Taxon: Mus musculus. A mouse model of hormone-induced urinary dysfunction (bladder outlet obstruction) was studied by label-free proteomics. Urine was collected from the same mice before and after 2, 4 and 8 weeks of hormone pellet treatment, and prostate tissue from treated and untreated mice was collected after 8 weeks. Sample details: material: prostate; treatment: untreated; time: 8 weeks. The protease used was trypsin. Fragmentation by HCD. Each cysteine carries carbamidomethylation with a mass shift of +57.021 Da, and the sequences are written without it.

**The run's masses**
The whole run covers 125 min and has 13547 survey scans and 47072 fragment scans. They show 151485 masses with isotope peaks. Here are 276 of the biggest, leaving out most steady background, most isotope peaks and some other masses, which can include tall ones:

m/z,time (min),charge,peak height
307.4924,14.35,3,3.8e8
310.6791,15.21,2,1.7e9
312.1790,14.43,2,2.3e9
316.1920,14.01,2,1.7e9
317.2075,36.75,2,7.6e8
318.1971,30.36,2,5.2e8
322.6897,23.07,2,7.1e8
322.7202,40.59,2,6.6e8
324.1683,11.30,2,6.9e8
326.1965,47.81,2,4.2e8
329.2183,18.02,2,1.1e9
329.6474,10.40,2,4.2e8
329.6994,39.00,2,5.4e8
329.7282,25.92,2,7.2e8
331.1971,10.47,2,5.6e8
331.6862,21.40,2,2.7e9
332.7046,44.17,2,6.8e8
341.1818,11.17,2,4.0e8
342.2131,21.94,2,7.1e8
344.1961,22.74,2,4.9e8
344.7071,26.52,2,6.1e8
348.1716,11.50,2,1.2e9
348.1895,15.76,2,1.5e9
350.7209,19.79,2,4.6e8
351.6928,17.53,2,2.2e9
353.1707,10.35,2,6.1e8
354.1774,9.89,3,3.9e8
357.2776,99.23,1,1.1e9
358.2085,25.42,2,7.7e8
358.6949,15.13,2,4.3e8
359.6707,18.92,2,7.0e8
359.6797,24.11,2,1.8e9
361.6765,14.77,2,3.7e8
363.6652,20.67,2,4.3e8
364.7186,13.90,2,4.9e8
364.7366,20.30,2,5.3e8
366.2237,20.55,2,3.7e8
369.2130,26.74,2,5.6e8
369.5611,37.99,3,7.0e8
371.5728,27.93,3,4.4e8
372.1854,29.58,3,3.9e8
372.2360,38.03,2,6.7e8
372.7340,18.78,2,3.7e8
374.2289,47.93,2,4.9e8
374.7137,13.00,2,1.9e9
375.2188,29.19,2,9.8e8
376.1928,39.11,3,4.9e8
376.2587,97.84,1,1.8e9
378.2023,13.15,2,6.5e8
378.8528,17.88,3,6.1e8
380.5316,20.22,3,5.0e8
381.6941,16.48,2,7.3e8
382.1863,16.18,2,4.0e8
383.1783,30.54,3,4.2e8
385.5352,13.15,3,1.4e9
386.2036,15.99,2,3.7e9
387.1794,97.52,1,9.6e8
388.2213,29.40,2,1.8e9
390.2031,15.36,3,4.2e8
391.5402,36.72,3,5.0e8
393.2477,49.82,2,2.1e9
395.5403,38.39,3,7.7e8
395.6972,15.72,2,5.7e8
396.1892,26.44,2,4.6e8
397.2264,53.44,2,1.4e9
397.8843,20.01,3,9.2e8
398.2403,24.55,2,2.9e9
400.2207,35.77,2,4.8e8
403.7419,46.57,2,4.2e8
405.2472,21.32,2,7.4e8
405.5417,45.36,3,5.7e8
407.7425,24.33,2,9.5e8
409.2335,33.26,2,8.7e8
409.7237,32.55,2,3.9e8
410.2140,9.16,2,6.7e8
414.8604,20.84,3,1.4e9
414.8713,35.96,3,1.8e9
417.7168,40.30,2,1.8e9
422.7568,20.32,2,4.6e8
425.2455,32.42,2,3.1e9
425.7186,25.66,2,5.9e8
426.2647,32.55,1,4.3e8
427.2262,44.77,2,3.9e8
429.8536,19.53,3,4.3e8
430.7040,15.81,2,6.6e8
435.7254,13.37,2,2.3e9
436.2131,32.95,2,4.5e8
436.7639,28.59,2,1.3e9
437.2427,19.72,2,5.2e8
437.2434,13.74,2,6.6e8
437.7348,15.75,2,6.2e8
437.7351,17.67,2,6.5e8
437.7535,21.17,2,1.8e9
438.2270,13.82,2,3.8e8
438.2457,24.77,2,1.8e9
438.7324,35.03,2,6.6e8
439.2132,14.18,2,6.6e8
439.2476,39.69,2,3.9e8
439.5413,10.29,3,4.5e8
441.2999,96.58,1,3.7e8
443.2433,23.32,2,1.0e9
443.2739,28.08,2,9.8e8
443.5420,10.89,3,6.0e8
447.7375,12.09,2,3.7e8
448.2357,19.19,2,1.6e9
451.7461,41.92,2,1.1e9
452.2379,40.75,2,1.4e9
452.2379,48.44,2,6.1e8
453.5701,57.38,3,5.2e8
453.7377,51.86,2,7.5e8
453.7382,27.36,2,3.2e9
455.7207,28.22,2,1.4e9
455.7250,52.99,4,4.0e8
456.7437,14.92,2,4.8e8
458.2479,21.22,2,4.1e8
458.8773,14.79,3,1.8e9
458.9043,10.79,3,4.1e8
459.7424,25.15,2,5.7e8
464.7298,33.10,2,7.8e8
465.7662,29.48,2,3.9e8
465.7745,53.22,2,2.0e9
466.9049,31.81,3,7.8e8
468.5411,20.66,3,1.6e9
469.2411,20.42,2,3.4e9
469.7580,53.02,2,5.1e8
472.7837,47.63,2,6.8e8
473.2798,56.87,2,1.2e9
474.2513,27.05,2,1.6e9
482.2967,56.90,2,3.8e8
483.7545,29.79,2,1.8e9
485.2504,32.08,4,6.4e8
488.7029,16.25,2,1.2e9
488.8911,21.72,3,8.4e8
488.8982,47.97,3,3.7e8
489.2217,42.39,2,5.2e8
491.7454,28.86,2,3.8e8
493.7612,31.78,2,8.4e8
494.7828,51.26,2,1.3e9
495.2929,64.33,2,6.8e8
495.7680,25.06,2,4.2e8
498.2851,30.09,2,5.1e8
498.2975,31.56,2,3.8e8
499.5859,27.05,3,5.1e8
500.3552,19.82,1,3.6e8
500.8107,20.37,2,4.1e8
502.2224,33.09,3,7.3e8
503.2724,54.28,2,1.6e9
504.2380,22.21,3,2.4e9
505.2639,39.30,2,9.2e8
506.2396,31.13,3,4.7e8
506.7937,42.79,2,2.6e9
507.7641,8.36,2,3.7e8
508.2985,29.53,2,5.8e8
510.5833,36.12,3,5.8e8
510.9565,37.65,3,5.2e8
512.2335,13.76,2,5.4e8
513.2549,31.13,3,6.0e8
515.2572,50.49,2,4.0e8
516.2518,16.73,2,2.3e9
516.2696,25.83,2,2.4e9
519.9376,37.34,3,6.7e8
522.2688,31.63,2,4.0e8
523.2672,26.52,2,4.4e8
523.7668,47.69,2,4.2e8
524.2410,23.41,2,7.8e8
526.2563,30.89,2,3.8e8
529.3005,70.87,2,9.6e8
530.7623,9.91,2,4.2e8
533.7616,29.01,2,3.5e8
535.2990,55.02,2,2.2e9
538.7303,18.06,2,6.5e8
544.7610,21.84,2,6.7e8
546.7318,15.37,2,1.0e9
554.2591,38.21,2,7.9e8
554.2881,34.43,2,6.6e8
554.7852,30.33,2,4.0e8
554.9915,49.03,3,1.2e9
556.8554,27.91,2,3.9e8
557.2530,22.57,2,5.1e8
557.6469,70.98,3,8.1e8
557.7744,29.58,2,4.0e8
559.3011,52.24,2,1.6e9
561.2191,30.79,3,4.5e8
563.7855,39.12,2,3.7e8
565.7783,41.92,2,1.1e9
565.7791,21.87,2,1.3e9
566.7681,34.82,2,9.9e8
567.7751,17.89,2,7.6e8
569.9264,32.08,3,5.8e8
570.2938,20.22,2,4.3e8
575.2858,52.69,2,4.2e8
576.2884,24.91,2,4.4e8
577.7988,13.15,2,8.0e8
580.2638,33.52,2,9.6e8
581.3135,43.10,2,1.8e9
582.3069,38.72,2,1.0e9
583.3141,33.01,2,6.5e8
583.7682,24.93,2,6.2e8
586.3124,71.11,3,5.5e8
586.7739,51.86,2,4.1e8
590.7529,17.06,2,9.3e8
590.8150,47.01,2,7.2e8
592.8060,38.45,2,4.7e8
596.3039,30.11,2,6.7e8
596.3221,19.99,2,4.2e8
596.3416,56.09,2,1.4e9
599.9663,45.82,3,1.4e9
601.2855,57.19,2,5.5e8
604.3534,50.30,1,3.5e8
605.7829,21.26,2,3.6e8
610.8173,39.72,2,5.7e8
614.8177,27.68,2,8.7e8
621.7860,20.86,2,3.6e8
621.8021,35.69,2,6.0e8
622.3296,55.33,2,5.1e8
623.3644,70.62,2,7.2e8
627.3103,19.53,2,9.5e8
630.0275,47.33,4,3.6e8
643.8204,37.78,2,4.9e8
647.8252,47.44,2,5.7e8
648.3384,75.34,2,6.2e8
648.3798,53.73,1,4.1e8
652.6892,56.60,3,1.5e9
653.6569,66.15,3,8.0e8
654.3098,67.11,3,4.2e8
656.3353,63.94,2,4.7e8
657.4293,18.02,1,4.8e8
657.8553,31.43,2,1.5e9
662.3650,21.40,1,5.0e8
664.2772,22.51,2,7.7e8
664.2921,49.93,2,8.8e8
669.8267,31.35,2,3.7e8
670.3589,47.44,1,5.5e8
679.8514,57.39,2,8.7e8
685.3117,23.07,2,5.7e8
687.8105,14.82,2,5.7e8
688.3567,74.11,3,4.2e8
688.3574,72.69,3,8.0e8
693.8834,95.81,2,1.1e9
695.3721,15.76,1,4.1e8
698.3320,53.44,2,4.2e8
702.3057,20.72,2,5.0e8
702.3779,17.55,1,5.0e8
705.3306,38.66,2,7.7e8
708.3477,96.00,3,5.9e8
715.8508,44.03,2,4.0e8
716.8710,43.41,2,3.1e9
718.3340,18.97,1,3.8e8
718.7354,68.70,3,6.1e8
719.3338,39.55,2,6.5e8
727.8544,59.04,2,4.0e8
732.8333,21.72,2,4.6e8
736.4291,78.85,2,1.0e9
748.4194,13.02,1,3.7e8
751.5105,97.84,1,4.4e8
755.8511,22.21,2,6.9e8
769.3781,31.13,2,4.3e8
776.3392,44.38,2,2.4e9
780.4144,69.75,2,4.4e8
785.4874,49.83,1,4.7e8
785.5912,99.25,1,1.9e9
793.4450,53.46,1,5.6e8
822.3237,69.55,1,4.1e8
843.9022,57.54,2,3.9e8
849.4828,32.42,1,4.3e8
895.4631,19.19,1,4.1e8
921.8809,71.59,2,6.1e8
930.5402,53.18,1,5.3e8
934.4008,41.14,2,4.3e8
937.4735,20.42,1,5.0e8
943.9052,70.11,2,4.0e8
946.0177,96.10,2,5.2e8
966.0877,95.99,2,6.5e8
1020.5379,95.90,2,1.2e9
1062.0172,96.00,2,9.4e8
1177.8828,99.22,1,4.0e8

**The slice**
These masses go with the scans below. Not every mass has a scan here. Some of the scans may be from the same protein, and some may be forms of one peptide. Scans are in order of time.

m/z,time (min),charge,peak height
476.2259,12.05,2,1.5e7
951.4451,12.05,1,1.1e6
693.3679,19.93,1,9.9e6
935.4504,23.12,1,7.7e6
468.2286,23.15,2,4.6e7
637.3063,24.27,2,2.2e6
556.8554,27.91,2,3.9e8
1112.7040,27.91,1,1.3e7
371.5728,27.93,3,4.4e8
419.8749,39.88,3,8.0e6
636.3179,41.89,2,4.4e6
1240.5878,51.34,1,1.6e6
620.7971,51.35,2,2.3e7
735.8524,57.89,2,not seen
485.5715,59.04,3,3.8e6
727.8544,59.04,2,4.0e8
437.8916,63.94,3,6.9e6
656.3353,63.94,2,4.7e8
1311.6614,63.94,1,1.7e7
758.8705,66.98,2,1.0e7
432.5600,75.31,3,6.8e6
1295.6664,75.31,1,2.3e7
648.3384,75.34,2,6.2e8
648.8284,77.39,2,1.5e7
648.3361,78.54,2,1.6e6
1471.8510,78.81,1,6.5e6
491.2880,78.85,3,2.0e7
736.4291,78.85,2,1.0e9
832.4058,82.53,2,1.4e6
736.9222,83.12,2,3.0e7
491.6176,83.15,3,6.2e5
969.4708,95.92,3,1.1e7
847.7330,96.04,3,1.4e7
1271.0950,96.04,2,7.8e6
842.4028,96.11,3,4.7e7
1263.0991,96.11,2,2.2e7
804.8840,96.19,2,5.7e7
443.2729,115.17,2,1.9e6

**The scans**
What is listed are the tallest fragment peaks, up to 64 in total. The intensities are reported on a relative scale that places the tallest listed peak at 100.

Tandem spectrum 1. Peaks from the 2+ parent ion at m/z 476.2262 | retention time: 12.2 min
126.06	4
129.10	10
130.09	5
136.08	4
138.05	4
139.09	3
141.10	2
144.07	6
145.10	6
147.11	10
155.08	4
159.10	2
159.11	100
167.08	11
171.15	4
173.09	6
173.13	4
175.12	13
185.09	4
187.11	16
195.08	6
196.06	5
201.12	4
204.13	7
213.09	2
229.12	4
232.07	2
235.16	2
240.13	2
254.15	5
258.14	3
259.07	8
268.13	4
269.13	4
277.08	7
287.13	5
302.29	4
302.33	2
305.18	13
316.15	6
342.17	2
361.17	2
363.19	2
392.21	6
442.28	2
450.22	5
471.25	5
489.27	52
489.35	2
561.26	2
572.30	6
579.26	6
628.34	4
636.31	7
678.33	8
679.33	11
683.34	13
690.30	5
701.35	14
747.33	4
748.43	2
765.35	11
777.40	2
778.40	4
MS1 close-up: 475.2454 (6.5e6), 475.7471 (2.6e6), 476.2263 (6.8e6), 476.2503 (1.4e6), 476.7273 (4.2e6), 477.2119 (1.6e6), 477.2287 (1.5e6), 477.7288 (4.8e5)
Explained peaks: 147.11: y1 +K | 204.13: y2 +G | 305.18: y3 +T | 392.21: y4 +S | 489.27: y5 +P | 636.31: y6 +M(+15.99) | 765.35: y7 +E | 187.11: b2 +SV | 316.15: b3 +E | 129.10: y1-H2O | 130.09: y1-NH3 | 471.25: y5-H2O | 572.30: y6-CH4SO | 701.35: y7-CH4SO | 747.33: y7-H2O | 159.11: a2 | 167.08: PS-H2O internal | 185.09: PS internal | 201.12: VE-CO internal | 229.12: VE internal | 259.07: EM(+15.99)-H2O internal | 277.08: EM(+15.99) internal
Assignment: SVEM(+15.99)PSTGK
Posterior probability: 0.99
From: Protein-glutamine gamma-glutamyltransferase 4 (Tgm4, Q8BZH1)

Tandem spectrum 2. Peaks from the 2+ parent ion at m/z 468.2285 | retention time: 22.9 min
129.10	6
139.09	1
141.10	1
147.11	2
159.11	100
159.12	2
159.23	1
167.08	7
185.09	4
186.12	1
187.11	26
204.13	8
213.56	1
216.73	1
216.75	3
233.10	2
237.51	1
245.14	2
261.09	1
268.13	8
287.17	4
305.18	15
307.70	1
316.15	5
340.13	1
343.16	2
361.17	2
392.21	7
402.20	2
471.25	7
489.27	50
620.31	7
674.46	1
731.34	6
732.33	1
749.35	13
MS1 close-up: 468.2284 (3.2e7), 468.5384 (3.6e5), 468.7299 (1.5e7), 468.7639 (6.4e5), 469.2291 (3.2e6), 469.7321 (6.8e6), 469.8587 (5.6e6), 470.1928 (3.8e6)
Against scan 1, this peptide measures about 16.00 Da lighter. Recurring here: scan 1's b2, b3, y1, y2, y3, y4 and y5. Shifted by that mass: scan 1's y6 to 620.31, y7 to 749.35.
Explained peaks: 147.11: y1 +K | 204.13: y2 +G | 305.18: y3 +T | 392.21: y4 +S | 489.27: y5 +P | 245.14: y5^2 | 620.31: y6 +M | 749.35: y7 +E | 187.11: b2 +SV | 316.15: b3 +E | 732.33: b7 | 129.10: y1-H2O | 186.12: y2-H2O | 287.17: y3-H2O | 471.25: y5-H2O | 731.34: y7-H2O | 159.11: a2 | 167.08: PS-H2O internal | 185.09: PS internal | 233.10: EM-CO internal | 261.09: EM internal | 343.16: PSTG internal
Assignment: SVEMPSTGK
Posterior probability: 0.99
From: Protein-glutamine gamma-glutamyltransferase 4 (Tgm4, Q8BZH1)

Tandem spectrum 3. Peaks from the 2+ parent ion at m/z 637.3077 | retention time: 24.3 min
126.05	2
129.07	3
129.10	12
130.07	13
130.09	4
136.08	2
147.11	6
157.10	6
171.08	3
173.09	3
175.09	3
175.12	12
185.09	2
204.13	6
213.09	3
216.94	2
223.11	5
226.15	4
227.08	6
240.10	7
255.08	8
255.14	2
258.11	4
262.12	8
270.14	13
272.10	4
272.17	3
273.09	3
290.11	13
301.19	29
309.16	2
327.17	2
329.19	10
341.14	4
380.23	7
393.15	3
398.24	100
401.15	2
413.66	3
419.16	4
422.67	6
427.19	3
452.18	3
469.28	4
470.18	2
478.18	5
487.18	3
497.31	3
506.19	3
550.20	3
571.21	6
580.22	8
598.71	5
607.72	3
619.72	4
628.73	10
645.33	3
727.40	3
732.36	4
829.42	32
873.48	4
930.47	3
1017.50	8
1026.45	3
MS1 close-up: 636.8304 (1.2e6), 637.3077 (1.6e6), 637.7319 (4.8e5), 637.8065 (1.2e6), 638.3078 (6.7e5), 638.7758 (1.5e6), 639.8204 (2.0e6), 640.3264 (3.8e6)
Explained peaks: 147.11: y1 +K | 204.13: y2 +G | 301.19: y3 +P | 398.24: y4 +P | 497.31: y5 +V | 727.40: y7 +ET | 290.11: b2 +SW(+15.99) | 419.16: b3 +E | 129.10: y1-H2O | 130.09: y1-NH3 | 380.23: y4-H2O | 272.10: b2-H2O | 401.15: b3-H2O | 262.12: a2
Assignment: SW(+15.99)EQETVPPGK
Posterior probability: 0.75
From: Protein-glutamine gamma-glutamyltransferase 4 (Tgm4, Q8BZH1), if the peptide is right

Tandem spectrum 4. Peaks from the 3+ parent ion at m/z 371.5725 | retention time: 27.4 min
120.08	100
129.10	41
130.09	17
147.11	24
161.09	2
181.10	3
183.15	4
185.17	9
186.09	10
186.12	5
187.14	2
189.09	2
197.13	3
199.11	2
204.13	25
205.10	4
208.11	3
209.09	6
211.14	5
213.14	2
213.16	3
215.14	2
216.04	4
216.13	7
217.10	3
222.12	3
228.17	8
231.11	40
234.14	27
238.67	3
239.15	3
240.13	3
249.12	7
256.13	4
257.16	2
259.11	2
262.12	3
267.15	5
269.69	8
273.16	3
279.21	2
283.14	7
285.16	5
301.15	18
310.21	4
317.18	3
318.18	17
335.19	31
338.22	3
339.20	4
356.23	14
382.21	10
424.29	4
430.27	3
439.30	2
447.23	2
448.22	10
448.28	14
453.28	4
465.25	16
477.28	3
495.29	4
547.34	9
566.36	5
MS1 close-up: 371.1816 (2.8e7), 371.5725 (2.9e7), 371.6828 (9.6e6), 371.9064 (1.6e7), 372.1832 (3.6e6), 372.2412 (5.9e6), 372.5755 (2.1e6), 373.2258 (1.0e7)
Explained peaks: 147.11: y1 +K | 234.14: y2 +S | 335.19: y3 +T | 448.28: y4 +I | 547.34: y5 +V | 228.17: b2 +VK | 356.23: b3 +Q | 453.28: b4 +P | 566.36: b5 +L | 129.10: y1-H2O | 130.09: y1-NH3 | 216.13: y2-H2O | 317.18: y3-H2O | 430.27: y4-H2O | 211.14: b2-NH3 | 338.22: b3-H2O | 339.20: b3-NH3 | 310.21: PLV internal
Assignment: VKQPLVITSK
Posterior probability: 0.99
From: Protein-glutamine gamma-glutamyltransferase 4 (Tgm4, Q8BZH1)

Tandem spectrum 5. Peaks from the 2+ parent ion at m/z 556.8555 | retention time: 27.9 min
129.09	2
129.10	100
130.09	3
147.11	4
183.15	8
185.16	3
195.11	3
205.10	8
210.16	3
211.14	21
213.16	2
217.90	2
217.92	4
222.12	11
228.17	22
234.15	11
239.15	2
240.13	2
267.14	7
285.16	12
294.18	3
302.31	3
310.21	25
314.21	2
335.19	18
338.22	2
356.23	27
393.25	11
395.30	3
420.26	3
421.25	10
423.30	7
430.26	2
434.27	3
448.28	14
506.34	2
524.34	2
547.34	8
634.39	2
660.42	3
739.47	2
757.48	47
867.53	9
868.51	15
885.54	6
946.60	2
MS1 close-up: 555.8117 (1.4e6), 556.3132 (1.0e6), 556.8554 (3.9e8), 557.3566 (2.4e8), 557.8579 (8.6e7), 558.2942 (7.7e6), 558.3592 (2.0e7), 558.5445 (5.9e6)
Same neutral mass as scan 4, at another charge. The peaks in common include that scan's b2, b3, y1, y2, y3, y4 and y5.
Explained peaks: 147.11: y1 +K | 234.15: y2 +S | 335.19: y3 +T | 448.28: y4 +I | 547.34: y5 +V | 660.42: y6 +L | 757.48: y7 +P | 885.54: y8 +Q | 228.17: b2 +VK | 356.23: b3 +Q | 129.10: y1-H2O | 130.09: y1-NH3 | 430.26: y4-H2O | 739.47: y7-H2O | 867.53: y8-H2O | 868.51: y8-NH3 | 434.27: y8-H2O^2 | 210.16: b2-H2O | 211.14: b2-NH3 | 338.22: b3-H2O | 185.16: LV-CO internal | 213.16: LV internal | 310.21: PLV internal | 314.21: VIT internal | 423.30: PLVI internal | 524.34: PLVIT internal
Assignment: VKQPLVITSK
Posterior probability: 0.99
From: Protein-glutamine gamma-glutamyltransferase 4 (Tgm4, Q8BZH1)

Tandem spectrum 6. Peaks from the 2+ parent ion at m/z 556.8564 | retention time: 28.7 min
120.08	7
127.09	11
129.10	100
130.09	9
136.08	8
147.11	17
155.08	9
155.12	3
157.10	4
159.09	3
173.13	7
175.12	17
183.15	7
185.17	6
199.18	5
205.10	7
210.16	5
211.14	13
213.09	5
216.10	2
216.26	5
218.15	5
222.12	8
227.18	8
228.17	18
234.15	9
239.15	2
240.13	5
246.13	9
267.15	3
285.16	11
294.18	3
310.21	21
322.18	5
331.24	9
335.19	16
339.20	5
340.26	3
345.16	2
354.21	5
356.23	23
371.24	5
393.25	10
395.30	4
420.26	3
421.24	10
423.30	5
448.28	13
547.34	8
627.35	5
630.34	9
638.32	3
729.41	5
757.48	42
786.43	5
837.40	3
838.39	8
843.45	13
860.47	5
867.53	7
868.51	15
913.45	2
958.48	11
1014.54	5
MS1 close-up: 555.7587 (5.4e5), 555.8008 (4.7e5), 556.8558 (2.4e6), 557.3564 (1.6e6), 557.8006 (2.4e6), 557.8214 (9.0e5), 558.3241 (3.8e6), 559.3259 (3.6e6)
Same precursor as scan 5. Shared peaks include scan 5's b2, b3, y1, y2, y3, y4, y5 and y7.
Explained peaks: 147.11: y1 +K | 234.15: y2 +S | 335.19: y3 +T | 448.28: y4 +I | 547.34: y5 +V | 757.48: y7 +PL | 228.17: b2 +VK | 356.23: b3 +Q | 129.10: y1-H2O | 130.09: y1-NH3 | 867.53: y8-H2O | 868.51: y8-NH3 | 210.16: b2-H2O | 211.14: b2-NH3 | 339.20: b3-NH3 | 310.21: PLV internal | 354.21: KQP internal | 423.30: PLVI internal
Assignment: VKQPLVITSK
Posterior probability: 0.99
From: Protein-glutamine gamma-glutamyltransferase 4 (Tgm4, Q8BZH1)

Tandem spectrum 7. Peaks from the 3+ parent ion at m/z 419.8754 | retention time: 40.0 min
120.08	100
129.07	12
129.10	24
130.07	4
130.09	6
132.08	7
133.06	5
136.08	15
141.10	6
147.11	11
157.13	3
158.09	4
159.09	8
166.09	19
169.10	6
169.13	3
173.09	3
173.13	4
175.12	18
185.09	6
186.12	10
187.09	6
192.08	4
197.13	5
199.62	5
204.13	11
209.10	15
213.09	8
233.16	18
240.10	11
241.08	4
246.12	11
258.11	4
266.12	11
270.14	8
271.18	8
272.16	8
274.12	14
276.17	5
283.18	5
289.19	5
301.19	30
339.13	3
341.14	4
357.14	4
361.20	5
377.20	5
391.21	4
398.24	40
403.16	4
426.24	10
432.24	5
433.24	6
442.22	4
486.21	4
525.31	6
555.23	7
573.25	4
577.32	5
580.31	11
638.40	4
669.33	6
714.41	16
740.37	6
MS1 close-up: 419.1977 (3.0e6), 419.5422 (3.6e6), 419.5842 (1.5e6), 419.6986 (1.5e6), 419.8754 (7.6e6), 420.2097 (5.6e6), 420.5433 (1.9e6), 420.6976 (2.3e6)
Explained peaks: 147.11: y1 +K | 204.13: y2 +G | 301.19: y3 +P | 398.24: y4 +P | 199.62: y4^2 | 274.12: b2 +SW | 403.16: b3 +E | 129.10: y1-H2O | 130.09: y1-NH3 | 186.12: y2-H2O | 283.18: y3-H2O | 246.12: a2 | 159.09: Imm-W
Assignment: SWEQETVPPGK
Posterior probability: 0.99
From: Protein-glutamine gamma-glutamyltransferase 4 (Tgm4, Q8BZH1)

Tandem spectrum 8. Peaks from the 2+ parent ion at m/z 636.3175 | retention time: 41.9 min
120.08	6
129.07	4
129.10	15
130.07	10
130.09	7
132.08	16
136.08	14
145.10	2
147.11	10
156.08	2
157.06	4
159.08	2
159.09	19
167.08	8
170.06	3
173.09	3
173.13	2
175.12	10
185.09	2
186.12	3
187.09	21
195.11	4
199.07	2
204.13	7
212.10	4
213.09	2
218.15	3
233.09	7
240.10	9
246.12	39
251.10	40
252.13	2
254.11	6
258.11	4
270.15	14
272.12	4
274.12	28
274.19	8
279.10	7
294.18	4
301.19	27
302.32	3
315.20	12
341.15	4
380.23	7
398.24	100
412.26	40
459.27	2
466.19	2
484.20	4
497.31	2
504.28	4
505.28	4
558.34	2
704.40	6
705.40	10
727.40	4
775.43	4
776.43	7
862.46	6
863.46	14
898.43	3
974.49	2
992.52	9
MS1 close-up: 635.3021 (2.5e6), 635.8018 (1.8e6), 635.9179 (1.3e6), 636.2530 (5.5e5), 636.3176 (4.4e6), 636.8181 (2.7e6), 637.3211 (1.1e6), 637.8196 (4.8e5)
Against scan 7, this peptide measures about 14.02 Da heavier. Shared peaks include scan 7's b2, y1, y2, y3 and y4.
Explained peaks: 147.11: y1 +K | 204.13: y2 +G | 301.19: y3 +P | 398.24: y4 +P | 497.31: y5 +V | 727.40: y7 +ET | 274.12: b2 +SW | 129.10: y1-H2O | 130.09: y1-NH3 | 186.12: y2-H2O | 380.23: y4-H2O | 246.12: a2 | 252.13: PPG internal | 294.18: VPP internal | 159.09: Imm-W
Assignment: SWE(+14.02)QETVPPGK
Posterior probability: 0.80
From: Protein-glutamine gamma-glutamyltransferase 4 (Tgm4, Q8BZH1), if the peptide is right

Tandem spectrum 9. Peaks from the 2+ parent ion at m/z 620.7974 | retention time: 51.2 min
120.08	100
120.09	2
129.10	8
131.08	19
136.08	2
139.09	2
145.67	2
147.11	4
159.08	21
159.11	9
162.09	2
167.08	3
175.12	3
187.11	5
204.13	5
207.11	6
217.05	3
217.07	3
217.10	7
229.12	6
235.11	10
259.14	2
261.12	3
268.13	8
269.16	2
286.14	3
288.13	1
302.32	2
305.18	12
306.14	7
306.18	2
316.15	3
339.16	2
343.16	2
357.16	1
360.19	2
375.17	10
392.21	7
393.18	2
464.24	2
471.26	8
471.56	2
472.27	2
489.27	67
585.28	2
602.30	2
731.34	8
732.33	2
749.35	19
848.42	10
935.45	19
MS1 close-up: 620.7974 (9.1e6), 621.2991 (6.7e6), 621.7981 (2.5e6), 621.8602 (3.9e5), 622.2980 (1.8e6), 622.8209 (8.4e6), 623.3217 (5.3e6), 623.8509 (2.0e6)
Against scan 2, the neutral mass is about 305.14 Da heavier. The peaks in common include scan 2's y1, y2, y3, y4, y5 and y7.
Explained peaks: 147.11: y1 +K | 204.13: y2 +G | 305.18: y3 +T | 392.21: y4 +S | 489.27: y5 +P | 749.35: y7 +EM | 848.42: y8 +V | 935.45: y9 +S | 159.08: b2 +SA | 306.14: b3 +F | 393.18: b4 +S | 129.10: y1-H2O | 187.11: y2-NH3 | 471.26: y5-H2O | 602.30: y6-H2O | 731.34: y7-H2O | 732.33: y7-NH3 | 288.13: b3-H2O | 375.17: b4-H2O | 131.08: a2 | 207.11: FS-CO internal | 217.10: FS-H2O internal | 229.12: VE internal | 235.11: FS internal | 268.13: PST-H2O internal | 286.14: PST internal | 316.15: SVE internal | 343.16: PSTG internal | 120.08: Imm-F
Assignment: SAFSVEMPSTGK
Posterior probability: 0.99
From: Protein-glutamine gamma-glutamyltransferase 4 (Tgm4, Q8BZH1)

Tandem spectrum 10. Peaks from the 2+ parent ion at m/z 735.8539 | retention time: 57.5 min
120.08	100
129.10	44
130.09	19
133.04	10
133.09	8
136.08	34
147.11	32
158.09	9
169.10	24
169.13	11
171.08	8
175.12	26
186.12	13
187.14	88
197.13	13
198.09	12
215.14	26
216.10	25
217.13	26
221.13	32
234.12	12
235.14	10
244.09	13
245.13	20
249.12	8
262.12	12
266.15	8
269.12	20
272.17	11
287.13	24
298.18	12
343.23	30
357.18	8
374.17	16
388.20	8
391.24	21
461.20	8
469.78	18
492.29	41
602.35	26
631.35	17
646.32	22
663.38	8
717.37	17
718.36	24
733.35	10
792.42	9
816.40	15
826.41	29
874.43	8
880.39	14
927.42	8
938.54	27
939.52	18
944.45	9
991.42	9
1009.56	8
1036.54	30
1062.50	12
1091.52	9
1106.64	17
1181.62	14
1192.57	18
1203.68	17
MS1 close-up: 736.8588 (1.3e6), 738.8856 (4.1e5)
Explained peaks: 147.11: y1 +K | 343.23: y3 +PV | 733.35: y6 +ECT | 880.39: y7 +M(+15.99) | 215.14: b2 +TI | 129.10: y1-H2O | 130.09: y1-NH3 | 944.45: y8-CH4SO | 991.42: y8-NH3 | 1091.52: y9-CH4SO | 1192.57: y10-CH4SO | 197.13: b2-H2O | 298.18: b3-H2O | 187.14: a2 | 120.08: Imm-F | 133.04: Imm-C(cam)
Assignment: TITFQM(+15.99)ECTPVK
Posterior probability: 0.90
From: Protein-glutamine gamma-glutamyltransferase 4 (Tgm4, Q8BZH1)

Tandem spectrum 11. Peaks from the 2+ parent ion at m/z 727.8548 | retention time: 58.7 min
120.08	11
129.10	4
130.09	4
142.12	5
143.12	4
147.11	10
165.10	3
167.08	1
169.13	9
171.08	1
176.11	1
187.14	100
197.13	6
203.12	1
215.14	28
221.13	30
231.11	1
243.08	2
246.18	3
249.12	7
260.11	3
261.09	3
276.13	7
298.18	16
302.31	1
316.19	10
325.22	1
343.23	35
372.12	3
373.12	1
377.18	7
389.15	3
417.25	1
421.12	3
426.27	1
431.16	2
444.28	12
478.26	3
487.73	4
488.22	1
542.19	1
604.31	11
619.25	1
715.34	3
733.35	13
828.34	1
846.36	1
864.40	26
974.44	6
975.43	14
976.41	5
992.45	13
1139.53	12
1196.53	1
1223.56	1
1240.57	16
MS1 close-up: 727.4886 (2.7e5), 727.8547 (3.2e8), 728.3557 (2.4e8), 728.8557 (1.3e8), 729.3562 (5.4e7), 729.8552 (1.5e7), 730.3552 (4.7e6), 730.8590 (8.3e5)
Against scan 10, this peptide measures about 16.00 Da lighter. Recurring here: scan 10's b2, y1, y3 and y6. Moved by the same mass: that scan's y7 to 864.40.
Explained peaks: 147.11: y1 +K | 246.18: y2 +V | 343.23: y3 +P | 444.28: y4 +T | 604.31: y5 +C | 733.35: y6 +E | 864.40: y7 +M | 992.45: y8 +Q | 1139.53: y9 +F | 1240.57: y10 +T | 215.14: b2 +TI | 316.19: b3 +T | 129.10: y1-H2O | 130.09: y1-NH3 | 325.22: y3-H2O | 426.27: y4-H2O | 715.34: y6-H2O | 974.44: y8-H2O | 975.43: y8-NH3 | 487.73: y8-H2O^2 | 488.22: y8-NH3^2 | 197.13: b2-H2O | 298.18: b3-H2O | 187.14: a2 | 221.13: TF-CO internal | 231.11: TF-H2O internal | 243.08: ME-H2O internal | 249.12: TF internal | 260.11: QM internal | 261.09: ME internal | 276.13: FQ internal | 377.18: TFQ internal | 389.15: QME internal | 421.12: MEC internal | 120.08: Imm-F
Assignment: TITFQMECTPVK
Posterior probability: 0.99
From: Protein-glutamine gamma-glutamyltransferase 4 (Tgm4, Q8BZH1)

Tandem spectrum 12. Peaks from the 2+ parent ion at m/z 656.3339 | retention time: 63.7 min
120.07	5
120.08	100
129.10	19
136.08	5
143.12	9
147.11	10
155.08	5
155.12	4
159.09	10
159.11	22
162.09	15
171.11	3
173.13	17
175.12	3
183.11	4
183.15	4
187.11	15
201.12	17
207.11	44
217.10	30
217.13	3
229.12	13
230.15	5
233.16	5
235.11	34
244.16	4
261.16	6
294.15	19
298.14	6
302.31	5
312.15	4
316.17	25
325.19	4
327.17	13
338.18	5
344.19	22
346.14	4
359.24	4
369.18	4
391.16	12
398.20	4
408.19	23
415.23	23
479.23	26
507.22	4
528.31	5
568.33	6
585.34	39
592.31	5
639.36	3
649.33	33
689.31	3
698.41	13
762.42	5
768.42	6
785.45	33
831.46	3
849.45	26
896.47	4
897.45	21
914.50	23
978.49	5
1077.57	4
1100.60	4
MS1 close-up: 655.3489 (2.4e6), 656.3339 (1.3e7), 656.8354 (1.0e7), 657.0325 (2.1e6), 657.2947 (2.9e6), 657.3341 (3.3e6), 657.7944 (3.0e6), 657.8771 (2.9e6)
Explained peaks: 147.11: y1 +K | 294.15: y2 +M(+15.99) | 408.19: y3 +N | 479.23: y4 +A | 592.31: y5 +L | 649.33: y6 +G | 762.42: y7 +L | 849.45: y8 +S | 978.49: y9 +E | 1077.57: y10 +V | 235.11: b2 +FS | 129.10: y1-H2O | 230.15: y2-CH4SO | 344.19: y3-CH4SO | 391.16: y3-NH3 | 415.23: y4-CH4SO | 585.34: y6-CH4SO | 698.41: y7-CH4SO | 785.45: y8-CH4SO | 914.50: y9-CH4SO | 1100.60: y11-CH4SO | 217.10: b2-H2O | 316.17: b3-H2O | 207.11: a2 | 143.12: LG-CO internal | 159.11: SV-CO internal | 171.11: LG internal | 173.13: SL-CO internal | 183.11: SL-H2O internal | 187.11: SV internal | 201.12: SL internal | 229.12: VE internal | 120.08: Imm-F
Assignment: FSVESLGLANM(+15.99)K
Posterior probability: 0.99
From: Protein-glutamine gamma-glutamyltransferase 4 (Tgm4, Q8BZH1)

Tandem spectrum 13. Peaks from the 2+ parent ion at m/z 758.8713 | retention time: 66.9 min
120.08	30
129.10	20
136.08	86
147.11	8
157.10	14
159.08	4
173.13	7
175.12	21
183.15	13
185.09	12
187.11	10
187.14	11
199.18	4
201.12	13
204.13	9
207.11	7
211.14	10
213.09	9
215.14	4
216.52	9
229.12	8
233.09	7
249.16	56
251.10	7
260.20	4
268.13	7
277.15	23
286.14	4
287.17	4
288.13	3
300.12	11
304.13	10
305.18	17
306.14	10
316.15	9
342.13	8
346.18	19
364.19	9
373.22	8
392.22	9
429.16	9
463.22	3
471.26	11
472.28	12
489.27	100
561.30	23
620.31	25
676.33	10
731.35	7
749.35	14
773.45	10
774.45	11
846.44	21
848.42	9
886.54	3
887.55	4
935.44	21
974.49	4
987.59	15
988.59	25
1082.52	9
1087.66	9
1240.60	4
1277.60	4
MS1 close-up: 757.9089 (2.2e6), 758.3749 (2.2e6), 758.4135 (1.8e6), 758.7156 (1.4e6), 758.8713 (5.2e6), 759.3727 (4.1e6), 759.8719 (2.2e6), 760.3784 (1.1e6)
Against scan 9, this peptide measures about 276.15 Da heavier. Shared peaks include scan 9's y1, y2, y3, y4, y5, y7, y8 and y9.
Explained peaks: 147.11: y1 +K | 204.13: y2 +G | 305.18: y3 +T | 392.22: y4 +S | 489.27: y5 +P | 620.31: y6 +M | 749.35: y7 +E | 848.42: y8 +V | 935.44: y9 +S | 1082.52: y10 +F | 1240.60: y12 +SA | 277.15: b2 +LY | 364.19: b3 +S | 129.10: y1-H2O | 187.11: y2-NH3 | 287.17: y3-H2O | 471.26: y5-H2O | 731.35: y7-H2O | 346.18: b3-H2O | 249.16: a2 | 157.10: PS-CO internal | 159.08: SA internal | 185.09: PS internal | 201.12: VE-CO internal | 229.12: VE internal | 233.09: YS-H2O internal | 251.10: YS internal | 268.13: PST-H2O internal | 286.14: PST internal | 288.13: SAF-H2O internal | 306.14: SAF internal | 316.15: SVE internal | 463.22: FSVE internal | 120.08: Imm-F | 136.08: Imm-Y
Assignment: LYSAFSVEMPSTGK
Posterior probability: 0.99
From: Protein-glutamine gamma-glutamyltransferase 4 (Tgm4, Q8BZH1)

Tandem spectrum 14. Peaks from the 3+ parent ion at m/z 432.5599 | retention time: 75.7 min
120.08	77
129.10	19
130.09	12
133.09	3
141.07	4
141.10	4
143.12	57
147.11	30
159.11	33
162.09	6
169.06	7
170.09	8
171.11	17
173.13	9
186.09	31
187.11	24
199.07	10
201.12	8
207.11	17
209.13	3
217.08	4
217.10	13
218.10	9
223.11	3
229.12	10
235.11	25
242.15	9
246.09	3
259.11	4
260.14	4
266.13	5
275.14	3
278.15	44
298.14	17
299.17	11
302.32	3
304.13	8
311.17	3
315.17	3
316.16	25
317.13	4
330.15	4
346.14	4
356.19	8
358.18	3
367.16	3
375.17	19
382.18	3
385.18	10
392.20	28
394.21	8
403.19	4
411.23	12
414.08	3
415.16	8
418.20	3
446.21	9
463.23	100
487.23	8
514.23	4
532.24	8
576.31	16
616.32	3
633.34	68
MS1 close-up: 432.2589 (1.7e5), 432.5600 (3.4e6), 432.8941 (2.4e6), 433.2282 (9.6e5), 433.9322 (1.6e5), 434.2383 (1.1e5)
Relative to scan 12, this peptide measures about 16.00 Da lighter. The peaks in common include scan 12's b2 and y1. Shifted by that mass: that scan's y2 to 278.15, y3 to 392.20, y4 to 463.23, y5 to 576.31, y6 to 633.34.
Explained peaks: 147.11: y1 +K | 278.15: y2 +M | 392.20: y3 +N | 463.23: y4 +A | 576.31: y5 +L | 633.34: y6 +G | 235.11: b2 +FS | 129.10: y1-H2O | 130.09: y1-NH3 | 260.14: y2-H2O | 375.17: y3-NH3 | 446.21: y4-NH3 | 616.32: y6-NH3 | 217.10: b2-H2O | 316.16: b3-H2O | 532.24: b5-H2O | 207.11: a2 | 143.12: LG-CO internal | 159.11: SV-CO internal | 171.11: LG internal | 173.13: SL-CO internal | 186.09: AN internal | 187.11: SV internal | 201.12: SL internal | 218.10: NM-CO internal | 229.12: VE internal | 242.15: GLA internal | 246.09: NM internal | 299.17: LAN internal | 317.13: ANM internal | 356.19: GLAN internal | 120.08: Imm-F
Assignment: FSVESLGLANMK
Posterior probability: 0.99
From: Protein-glutamine gamma-glutamyltransferase 4 (Tgm4, Q8BZH1)

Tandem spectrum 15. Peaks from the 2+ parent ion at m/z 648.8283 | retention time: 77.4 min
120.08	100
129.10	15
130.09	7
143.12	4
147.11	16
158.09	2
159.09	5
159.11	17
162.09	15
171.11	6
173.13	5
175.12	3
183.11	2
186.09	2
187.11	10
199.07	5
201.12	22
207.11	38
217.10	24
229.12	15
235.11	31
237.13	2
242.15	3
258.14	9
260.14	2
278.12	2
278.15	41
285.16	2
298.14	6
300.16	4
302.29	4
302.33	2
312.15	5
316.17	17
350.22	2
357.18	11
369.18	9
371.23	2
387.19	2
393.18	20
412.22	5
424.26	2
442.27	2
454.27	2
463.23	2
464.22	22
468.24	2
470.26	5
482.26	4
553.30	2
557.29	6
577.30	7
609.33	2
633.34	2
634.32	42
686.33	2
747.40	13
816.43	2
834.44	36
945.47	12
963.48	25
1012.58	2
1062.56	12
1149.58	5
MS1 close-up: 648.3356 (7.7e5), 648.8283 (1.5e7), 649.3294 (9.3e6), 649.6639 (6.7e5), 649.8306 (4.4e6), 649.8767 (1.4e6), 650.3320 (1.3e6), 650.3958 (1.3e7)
Relative to scan 14, this peptide measures about 0.98 Da heavier. Shared peaks include scan 14's b2, y1 and y2. Moved by the same mass: scan 14's y3 to 393.18, y4 to 464.22, y5 to 577.30, y6 to 634.32.
Explained peaks: 147.11: y1 +K | 278.15: y2 +M | 393.18: y3 +N(+0.98) | 464.22: y4 +A | 577.30: y5 +L | 634.32: y6 +G | 747.40: y7 +L | 834.44: y8 +S | 963.48: y9 +E | 1062.56: y10 +V | 1149.58: y11 +S | 235.11: b2 +FS | 129.10: y1-H2O | 130.09: y1-NH3 | 260.14: y2-H2O | 816.43: y8-H2O | 945.47: y9-H2O | 217.10: b2-H2O | 316.17: b3-H2O | 207.11: a2 | 143.12: LG-CO internal | 159.11: SV-CO internal | 171.11: LG internal | 173.13: SL-CO internal | 183.11: SL-H2O internal | 187.11: SV internal | 201.12: SL internal | 229.12: VE internal | 242.15: GLA internal | 258.14: SLG internal | 300.16: LAN(+0.98) internal | 357.18: GLAN(+0.98) internal | 371.23: SLGL internal | 120.08: Imm-F
Assignment: FSVESLGLAN(+0.98)MK
Posterior probability: 0.99
From: Protein-glutamine gamma-glutamyltransferase 4 (Tgm4, Q8BZH1)

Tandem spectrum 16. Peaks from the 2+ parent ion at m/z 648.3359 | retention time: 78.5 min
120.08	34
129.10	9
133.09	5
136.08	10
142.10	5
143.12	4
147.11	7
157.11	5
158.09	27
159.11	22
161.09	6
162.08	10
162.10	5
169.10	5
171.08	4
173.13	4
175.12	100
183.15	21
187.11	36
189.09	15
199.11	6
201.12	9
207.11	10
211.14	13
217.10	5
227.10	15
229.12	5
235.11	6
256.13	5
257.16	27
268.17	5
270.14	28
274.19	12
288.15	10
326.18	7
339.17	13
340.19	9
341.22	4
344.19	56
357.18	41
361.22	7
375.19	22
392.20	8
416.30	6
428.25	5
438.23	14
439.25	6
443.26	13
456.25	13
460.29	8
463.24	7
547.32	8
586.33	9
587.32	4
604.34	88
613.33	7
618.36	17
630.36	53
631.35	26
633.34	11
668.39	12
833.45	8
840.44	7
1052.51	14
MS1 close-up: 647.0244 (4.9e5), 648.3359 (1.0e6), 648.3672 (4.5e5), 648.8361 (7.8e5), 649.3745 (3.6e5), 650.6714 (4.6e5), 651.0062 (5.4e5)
Same neutral mass as scan 14, at another charge, but 3 min later. The peaks in common include scan 14's b2, y1, y3, y4 and y6.
Explained peaks: 147.11: y1 +K | 392.20: y3 +NM | 463.24: y4 +A | 633.34: y6 +GL | 235.11: b2 +FS | 129.10: y1-H2O | 217.10: b2-H2O | 207.11: a2 | 120.08: Imm-F
Assignment: FSVESLGLANMK
Posterior probability: 0.90
From: Protein-glutamine gamma-glutamyltransferase 4 (Tgm4, Q8BZH1)

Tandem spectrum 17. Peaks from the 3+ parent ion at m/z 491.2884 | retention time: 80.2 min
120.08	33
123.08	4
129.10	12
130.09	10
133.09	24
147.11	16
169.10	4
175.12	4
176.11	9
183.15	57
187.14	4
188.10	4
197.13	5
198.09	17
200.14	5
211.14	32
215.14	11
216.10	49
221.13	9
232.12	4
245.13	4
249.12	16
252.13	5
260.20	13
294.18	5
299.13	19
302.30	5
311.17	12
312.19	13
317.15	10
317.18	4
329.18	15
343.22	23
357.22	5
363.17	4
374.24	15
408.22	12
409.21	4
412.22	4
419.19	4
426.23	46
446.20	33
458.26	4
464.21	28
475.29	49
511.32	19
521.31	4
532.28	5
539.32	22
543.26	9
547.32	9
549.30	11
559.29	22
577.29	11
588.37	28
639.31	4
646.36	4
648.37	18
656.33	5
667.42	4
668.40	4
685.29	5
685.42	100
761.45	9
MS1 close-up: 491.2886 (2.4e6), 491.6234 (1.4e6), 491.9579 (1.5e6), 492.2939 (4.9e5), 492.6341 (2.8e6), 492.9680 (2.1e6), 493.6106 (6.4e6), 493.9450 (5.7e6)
Explained peaks: 147.11: y1 +K | 260.20: y2 +I | 374.24: y3 +N | 475.29: y4 +T | 588.37: y5 +L | 685.42: y6 +P | 343.22: y6^2 | 249.12: b2 +FT | 363.17: b3 +N | 464.21: b4 +T | 577.29: b5 +L | 129.10: y1-H2O | 130.09: y1-NH3 | 357.22: y3-NH3 | 458.26: y4-NH3 | 667.42: y6-H2O | 668.40: y6-NH3 | 446.20: b4-H2O | 559.29: b5-H2O | 656.33: b6-H2O | 221.13: a2 | 549.30: a5 | 183.15: LP-CO internal | 187.14: TL-CO internal | 188.10: TN-CO internal | 197.13: TL-H2O internal | 198.09: TN-H2O internal | 211.14: LP internal | 215.14: TL internal | 216.10: TN internal | 294.18: TLP-H2O internal | 299.13: TNT-H2O internal | 311.17: NTL-H2O internal | 312.19: TLP internal | 317.15: TNT internal | 329.18: NTL internal | 426.23: NTLP internal | 539.32: PLTNI internal | 120.08: Imm-F
Assignment: FTNTLPIPLTNIK
Posterior probability: 0.99
From: Protein-glutamine gamma-glutamyltransferase 4 (Tgm4, Q8BZH1)

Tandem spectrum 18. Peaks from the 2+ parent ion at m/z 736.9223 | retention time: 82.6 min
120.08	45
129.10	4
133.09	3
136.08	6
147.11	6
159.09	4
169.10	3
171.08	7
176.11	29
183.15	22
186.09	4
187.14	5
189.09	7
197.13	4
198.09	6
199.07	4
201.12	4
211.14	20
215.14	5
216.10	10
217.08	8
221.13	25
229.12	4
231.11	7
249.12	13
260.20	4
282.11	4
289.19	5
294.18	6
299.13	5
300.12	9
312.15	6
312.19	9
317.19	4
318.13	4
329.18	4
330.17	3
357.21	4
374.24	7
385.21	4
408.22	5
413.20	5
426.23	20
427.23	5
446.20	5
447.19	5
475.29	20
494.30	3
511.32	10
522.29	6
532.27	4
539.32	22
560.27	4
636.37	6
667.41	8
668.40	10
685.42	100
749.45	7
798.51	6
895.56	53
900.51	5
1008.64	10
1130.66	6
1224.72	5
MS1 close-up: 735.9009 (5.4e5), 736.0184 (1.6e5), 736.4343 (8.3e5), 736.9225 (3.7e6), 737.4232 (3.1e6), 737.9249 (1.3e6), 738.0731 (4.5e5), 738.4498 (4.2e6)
Compared with scan 17, the neutral mass is about 0.99 Da heavier. Shared peaks include scan 17's b2, y1, y2, y3, y4 and y6.
Explained peaks: 147.11: y1 +K | 260.20: y2 +I | 374.24: y3 +N | 475.29: y4 +T | 685.42: y6 +PL | 798.51: y7 +I | 895.56: y8 +P | 1008.64: y9 +L | 1224.72: y11 +N(+0.98)T | 249.12: b2 +FT | 129.10: y1-H2O | 357.21: y3-NH3 | 667.41: y6-H2O | 668.40: y6-NH3 | 231.11: b2-H2O | 447.19: b4-H2O | 560.27: b5-H2O | 221.13: a2 | 183.15: LP-CO internal | 187.14: TL-CO internal | 189.09: TN(+0.98)-CO internal | 197.13: TL-H2O internal | 198.09: TN-H2O internal | 199.07: TN(+0.98)-H2O internal | 211.14: LP internal | 215.14: TL internal | 216.10: TN internal | 217.08: TN(+0.98) internal | 294.18: TLP-H2O internal | 300.12: TN(+0.98)T-H2O internal | 312.15: N(+0.98)TL-H2O internal | 312.19: TLP internal | 318.13: TN(+0.98)T internal | 329.18: LTN internal | 330.17: N(+0.98)TL internal | 426.23: PLTN internal | 539.32: PLTNI internal | 636.37: PIPLTN internal | 120.08: Imm-F
Assignment: FTN(+0.98)TLPIPLTNIK
Posterior probability: 0.98
From: Protein-glutamine gamma-glutamyltransferase 4 (Tgm4, Q8BZH1)

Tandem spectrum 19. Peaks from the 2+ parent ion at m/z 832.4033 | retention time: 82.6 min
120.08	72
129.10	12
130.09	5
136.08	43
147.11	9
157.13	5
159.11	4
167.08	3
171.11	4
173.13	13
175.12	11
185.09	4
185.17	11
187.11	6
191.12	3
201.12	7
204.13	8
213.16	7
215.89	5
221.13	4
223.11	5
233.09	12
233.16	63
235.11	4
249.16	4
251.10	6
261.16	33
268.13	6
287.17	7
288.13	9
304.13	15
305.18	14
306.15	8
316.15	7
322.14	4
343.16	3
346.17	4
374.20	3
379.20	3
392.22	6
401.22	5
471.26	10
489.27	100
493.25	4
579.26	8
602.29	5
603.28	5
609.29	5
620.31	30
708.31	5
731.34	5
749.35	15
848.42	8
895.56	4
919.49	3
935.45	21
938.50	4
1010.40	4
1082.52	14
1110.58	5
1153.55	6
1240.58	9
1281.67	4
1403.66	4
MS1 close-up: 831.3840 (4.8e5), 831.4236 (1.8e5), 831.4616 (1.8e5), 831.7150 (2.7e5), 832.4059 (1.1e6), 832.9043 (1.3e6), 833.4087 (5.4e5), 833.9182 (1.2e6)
Relative to scan 13, this peptide measures about 147.06 Da heavier. Recurring here: that scan's y3, y5, y6, y7, y8, y9, y10 and y12.
Explained peaks: 147.11: y1 +K | 204.13: y2 +G | 305.18: y3 +T | 489.27: y5 +PS | 620.31: y6 +M | 749.35: y7 +E | 848.42: y8 +V | 935.45: y9 +S | 1082.52: y10 +F | 1153.55: y11 +A | 1240.58: y12 +S | 1403.66: y13 +Y | 261.16: b2 +FL | 129.10: y1-H2O | 130.09: y1-NH3 | 187.11: y2-NH3 | 287.17: y3-H2O | 374.20: y4-H2O | 471.26: y5-H2O | 602.29: y6-H2O | 603.28: y6-NH3 | 731.34: y7-H2O | 493.25: b4-H2O | 233.16: a2 | 167.08: PS-H2O internal | 185.09: PS internal | 223.11: YS-CO internal | 233.09: YS-H2O internal | 235.11: FS internal | 251.10: YS internal | 288.13: SAF-H2O internal | 304.13: YSA-H2O internal | 306.15: SAF internal | 316.15: SVE internal | 322.14: YSA internal | 343.16: PSTG internal | 120.08: Imm-F | 136.08: Imm-Y
Assignment: FLYSAFSVEMPSTGK
Posterior probability: 0.99
From: Protein-glutamine gamma-glutamyltransferase 4 (Tgm4, Q8BZH1)

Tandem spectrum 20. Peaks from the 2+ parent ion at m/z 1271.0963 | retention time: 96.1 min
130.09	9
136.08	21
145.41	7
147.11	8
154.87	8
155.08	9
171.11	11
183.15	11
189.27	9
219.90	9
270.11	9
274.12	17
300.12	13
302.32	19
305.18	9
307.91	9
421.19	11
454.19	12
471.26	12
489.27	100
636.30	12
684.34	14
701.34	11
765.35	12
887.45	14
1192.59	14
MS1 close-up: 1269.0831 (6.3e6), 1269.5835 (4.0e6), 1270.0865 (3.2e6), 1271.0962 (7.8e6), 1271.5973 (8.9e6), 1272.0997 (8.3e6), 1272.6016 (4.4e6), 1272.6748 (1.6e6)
Compared with scan 1, this peptide measures about 1589.74 Da heavier. The peaks in common include scan 1's y1, y3, y5, y6 and y7.
Explained peaks: 147.11: y1 +K | 305.18: y3 +TG | 489.27: y5 +PS | 636.30: y6 +M(+15.99) | 765.35: y7 +E | 171.11: b2 +VA | 130.09: y1-NH3 | 471.26: y5-H2O | 887.45: y9-CH4SO | 1192.59: y12-CH4SO | 274.12: LC internal | 136.08: Imm-Y
Assignment: VATDTTLCFLYSAFSVEM(+15.99)PSTGK
Posterior probability: 0.90
From: Protein-glutamine gamma-glutamyltransferase 4 (Tgm4, Q8BZH1)

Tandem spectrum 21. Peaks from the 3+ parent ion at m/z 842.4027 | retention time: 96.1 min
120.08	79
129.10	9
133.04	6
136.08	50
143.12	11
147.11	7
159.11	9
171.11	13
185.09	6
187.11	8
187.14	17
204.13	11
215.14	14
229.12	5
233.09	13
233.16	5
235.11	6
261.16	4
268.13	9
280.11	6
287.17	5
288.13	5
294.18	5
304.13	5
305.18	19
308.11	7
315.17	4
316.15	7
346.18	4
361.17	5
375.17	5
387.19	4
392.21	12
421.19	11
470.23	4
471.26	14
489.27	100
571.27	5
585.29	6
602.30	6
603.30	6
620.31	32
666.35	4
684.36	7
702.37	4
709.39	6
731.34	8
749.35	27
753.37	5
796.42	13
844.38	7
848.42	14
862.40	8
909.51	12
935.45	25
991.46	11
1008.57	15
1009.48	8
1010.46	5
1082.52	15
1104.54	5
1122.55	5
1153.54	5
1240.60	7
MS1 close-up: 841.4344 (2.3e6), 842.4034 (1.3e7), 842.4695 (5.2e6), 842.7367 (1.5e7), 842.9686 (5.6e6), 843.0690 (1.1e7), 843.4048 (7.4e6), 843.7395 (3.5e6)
Relative to scan 20, this peptide measures about 15.99 Da lighter. Shared peaks include that scan's b2, y1, y3 and y5. Shifted by that mass: that scan's y6 to 620.31, y7 to 749.35.
Explained peaks: 147.11: y1 +K | 204.13: y2 +G | 305.18: y3 +T | 392.21: y4 +S | 489.27: y5 +P | 620.31: y6 +M | 749.35: y7 +E | 848.42: y8 +V | 935.45: y9 +S | 1082.52: y10 +F | 1240.60: y12 +SA | 171.11: b2 +VA | 387.19: b4 +TD | 702.37: b7 +TTL | 862.40: b8 +C | 1009.48: b9 +F | 1122.55: b10 +L | 129.10: y1-H2O | 187.11: y2-NH3 | 287.17: y3-H2O | 471.26: y5-H2O | 602.30: y6-H2O | 731.34: y7-H2O | 571.27: b6-H2O | 684.36: b7-H2O | 844.38: b8-H2O | 991.46: b9-H2O | 1104.54: b10-H2O | 143.12: a2 | 185.09: PS internal | 187.14: TL-CO internal | 215.14: TL internal | 229.12: VE internal | 233.16: FL-CO internal | 235.11: FS internal | 261.16: FL internal | 280.11: CF-CO internal | 308.11: CF internal | 316.15: SVE internal | 421.19: LCF internal | 120.08: Imm-F | 133.04: Imm-C(cam) | 136.08: Imm-Y
Assignment: VATDTTLCFLYSAFSVEMPSTGK
Posterior probability: 0.99
From: Protein-glutamine gamma-glutamyltransferase 4 (Tgm4, Q8BZH1)

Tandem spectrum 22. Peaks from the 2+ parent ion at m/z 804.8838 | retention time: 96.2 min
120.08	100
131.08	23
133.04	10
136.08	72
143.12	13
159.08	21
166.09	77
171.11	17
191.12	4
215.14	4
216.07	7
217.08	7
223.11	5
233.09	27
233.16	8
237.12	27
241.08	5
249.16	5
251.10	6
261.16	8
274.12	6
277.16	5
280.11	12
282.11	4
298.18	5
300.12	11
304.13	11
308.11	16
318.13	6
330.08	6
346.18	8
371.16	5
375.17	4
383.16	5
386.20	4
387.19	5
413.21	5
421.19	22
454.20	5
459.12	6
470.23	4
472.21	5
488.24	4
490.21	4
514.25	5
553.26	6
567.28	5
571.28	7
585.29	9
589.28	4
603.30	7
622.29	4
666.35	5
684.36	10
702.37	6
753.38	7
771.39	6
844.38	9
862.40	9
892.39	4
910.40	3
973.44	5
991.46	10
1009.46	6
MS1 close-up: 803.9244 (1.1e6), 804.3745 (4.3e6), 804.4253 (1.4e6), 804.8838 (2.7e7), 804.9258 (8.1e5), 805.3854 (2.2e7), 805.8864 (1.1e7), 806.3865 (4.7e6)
Against scan 21, the neutral mass is about 916.43 Da lighter. Shared peaks include that scan's b2, b4, b7, b8 and b9. Moved by the same mass: that scan's y10 to 166.09 (y1 here).
Explained peaks: 166.09: y1 +F | 237.12: y2 +A | 171.11: b2 +VA | 387.19: b4 +TD | 488.24: b5 +T | 589.28: b6 +T | 702.37: b7 +L | 862.40: b8 +C | 1009.46: b9 +F | 470.23: b5-H2O | 571.28: b6-H2O | 684.36: b7-H2O | 844.38: b8-H2O | 991.46: b9-H2O | 143.12: a2 | 131.08: SA-CO internal | 159.08: SA internal | 215.14: TL internal | 217.08: TD internal | 223.11: YS-CO internal | 233.09: YS-H2O internal | 233.16: FL-CO internal | 249.16: LY-CO internal | 251.10: YS internal | 261.16: FL internal | 274.12: LC internal | 277.16: LY internal | 280.11: CF-CO internal | 300.12: TDT-H2O internal | 308.11: CF internal | 318.13: TDT internal | 375.17: TLC internal | 421.19: LCF internal | 120.08: Imm-F | 133.04: Imm-C(cam) | 136.08: Imm-Y
Assignment: VATDTTLCFLYSAF
Posterior probability: 0.99
From: Protein-glutamine gamma-glutamyltransferase 4 (Tgm4, Q8BZH1)

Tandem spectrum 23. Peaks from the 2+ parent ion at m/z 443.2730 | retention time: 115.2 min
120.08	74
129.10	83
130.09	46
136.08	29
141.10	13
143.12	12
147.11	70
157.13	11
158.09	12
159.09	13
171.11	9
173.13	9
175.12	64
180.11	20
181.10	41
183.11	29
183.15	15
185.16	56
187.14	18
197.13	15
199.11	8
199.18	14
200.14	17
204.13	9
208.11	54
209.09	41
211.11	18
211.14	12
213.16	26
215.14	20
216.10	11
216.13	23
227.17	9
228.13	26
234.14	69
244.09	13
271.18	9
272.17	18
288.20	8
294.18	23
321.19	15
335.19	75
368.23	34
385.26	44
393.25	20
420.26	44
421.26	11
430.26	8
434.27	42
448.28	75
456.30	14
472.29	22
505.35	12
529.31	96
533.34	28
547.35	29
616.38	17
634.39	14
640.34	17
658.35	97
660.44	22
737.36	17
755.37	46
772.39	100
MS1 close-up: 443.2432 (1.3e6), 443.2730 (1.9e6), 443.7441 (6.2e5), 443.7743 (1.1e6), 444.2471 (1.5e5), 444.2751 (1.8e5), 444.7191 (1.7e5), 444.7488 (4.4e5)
Relative to scan 4, the neutral mass is about 227.16 Da lighter. The peaks in common include scan 4's y1, y2, y3, y4 and y5.
Explained peaks: 147.11: y1 +K | 234.14: y2 +S | 335.19: y3 +T | 448.28: y4 +I | 547.35: y5 +V | 129.10: y1-H2O | 130.09: y1-NH3 | 216.13: y2-H2O | 430.26: y4-H2O | 208.11: b2-H2O | 209.09: b2-NH3 | 321.19: b3-H2O | 420.26: b4-H2O | 533.34: b5-H2O | 634.39: b6-H2O | 434.27: prec-H2O^2
Assignment: QPLVITSK
Posterior probability: 0.99
From: Protein-glutamine gamma-glutamyltransferase 4 (Tgm4, Q8BZH1)

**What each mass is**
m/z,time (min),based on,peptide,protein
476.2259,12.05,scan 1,SVEM(+15.99)PSTGK,Tgm4
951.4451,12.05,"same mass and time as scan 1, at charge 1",SVEM(+15.99)PSTGK,Tgm4
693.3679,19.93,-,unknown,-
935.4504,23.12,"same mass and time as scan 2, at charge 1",SVEMPSTGK,Tgm4
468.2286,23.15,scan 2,SVEMPSTGK,Tgm4
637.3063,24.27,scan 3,SW(+15.99)EQETVPPGK (uncertain),"Tgm4, if the peptide is right"
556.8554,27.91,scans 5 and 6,VKQPLVITSK,Tgm4
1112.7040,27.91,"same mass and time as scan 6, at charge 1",VKQPLVITSK,Tgm4
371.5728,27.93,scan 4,VKQPLVITSK,Tgm4
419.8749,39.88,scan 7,SWEQETVPPGK,Tgm4
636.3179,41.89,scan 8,SWE(+14.02)QETVPPGK (uncertain),"Tgm4, if the peptide is right"
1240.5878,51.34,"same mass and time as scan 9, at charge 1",SAFSVEMPSTGK,Tgm4
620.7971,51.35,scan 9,SAFSVEMPSTGK,Tgm4
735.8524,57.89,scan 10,TITFQM(+15.99)ECTPVK,Tgm4
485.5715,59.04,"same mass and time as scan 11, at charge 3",TITFQMECTPVK,Tgm4
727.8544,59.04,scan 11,TITFQMECTPVK,Tgm4
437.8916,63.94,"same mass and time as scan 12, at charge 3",FSVESLGLANM(+15.99)K,Tgm4
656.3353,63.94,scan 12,FSVESLGLANM(+15.99)K,Tgm4
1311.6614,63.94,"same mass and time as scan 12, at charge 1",FSVESLGLANM(+15.99)K,Tgm4
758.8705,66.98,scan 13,LYSAFSVEMPSTGK,Tgm4
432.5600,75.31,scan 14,FSVESLGLANMK,Tgm4
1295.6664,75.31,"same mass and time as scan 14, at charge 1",FSVESLGLANMK,Tgm4
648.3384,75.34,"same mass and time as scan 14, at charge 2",FSVESLGLANMK,Tgm4
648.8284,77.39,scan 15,FSVESLGLAN(+0.98)MK,Tgm4
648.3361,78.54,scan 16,FSVESLGLANMK,Tgm4
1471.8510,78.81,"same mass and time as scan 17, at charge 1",FTNTLPIPLTNIK,Tgm4
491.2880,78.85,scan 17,FTNTLPIPLTNIK,Tgm4
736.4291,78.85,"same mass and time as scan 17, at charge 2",FTNTLPIPLTNIK,Tgm4
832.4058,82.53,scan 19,FLYSAFSVEMPSTGK,Tgm4
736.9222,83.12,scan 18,FTN(+0.98)TLPIPLTNIK,Tgm4
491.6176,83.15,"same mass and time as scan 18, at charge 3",FTN(+0.98)TLPIPLTNIK,Tgm4
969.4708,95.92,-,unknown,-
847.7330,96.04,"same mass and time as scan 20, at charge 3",VATDTTLCFLYSAFSVEM(+15.99)PSTGK,Tgm4
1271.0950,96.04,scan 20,VATDTTLCFLYSAFSVEM(+15.99)PSTGK,Tgm4
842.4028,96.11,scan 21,VATDTTLCFLYSAFSVEMPSTGK,Tgm4
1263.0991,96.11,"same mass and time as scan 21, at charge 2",VATDTTLCFLYSAFSVEMPSTGK,Tgm4
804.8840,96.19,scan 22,VATDTTLCFLYSAF,Tgm4
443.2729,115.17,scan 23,QPLVITSK,Tgm4

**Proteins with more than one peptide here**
- Scans 1, 2, 4, 5, 6, 7, 9, 10, 11, 12, 13, 14, 15, 16, 17, 18, 19, 20, 21, 22 and 23: 12 peptides of Protein-glutamine gamma-glutamyltransferase 4 (Tgm4, Q8BZH1). These scans cover residues 562-642 of its 670 residues. Scans 3 and 8 may belong here too.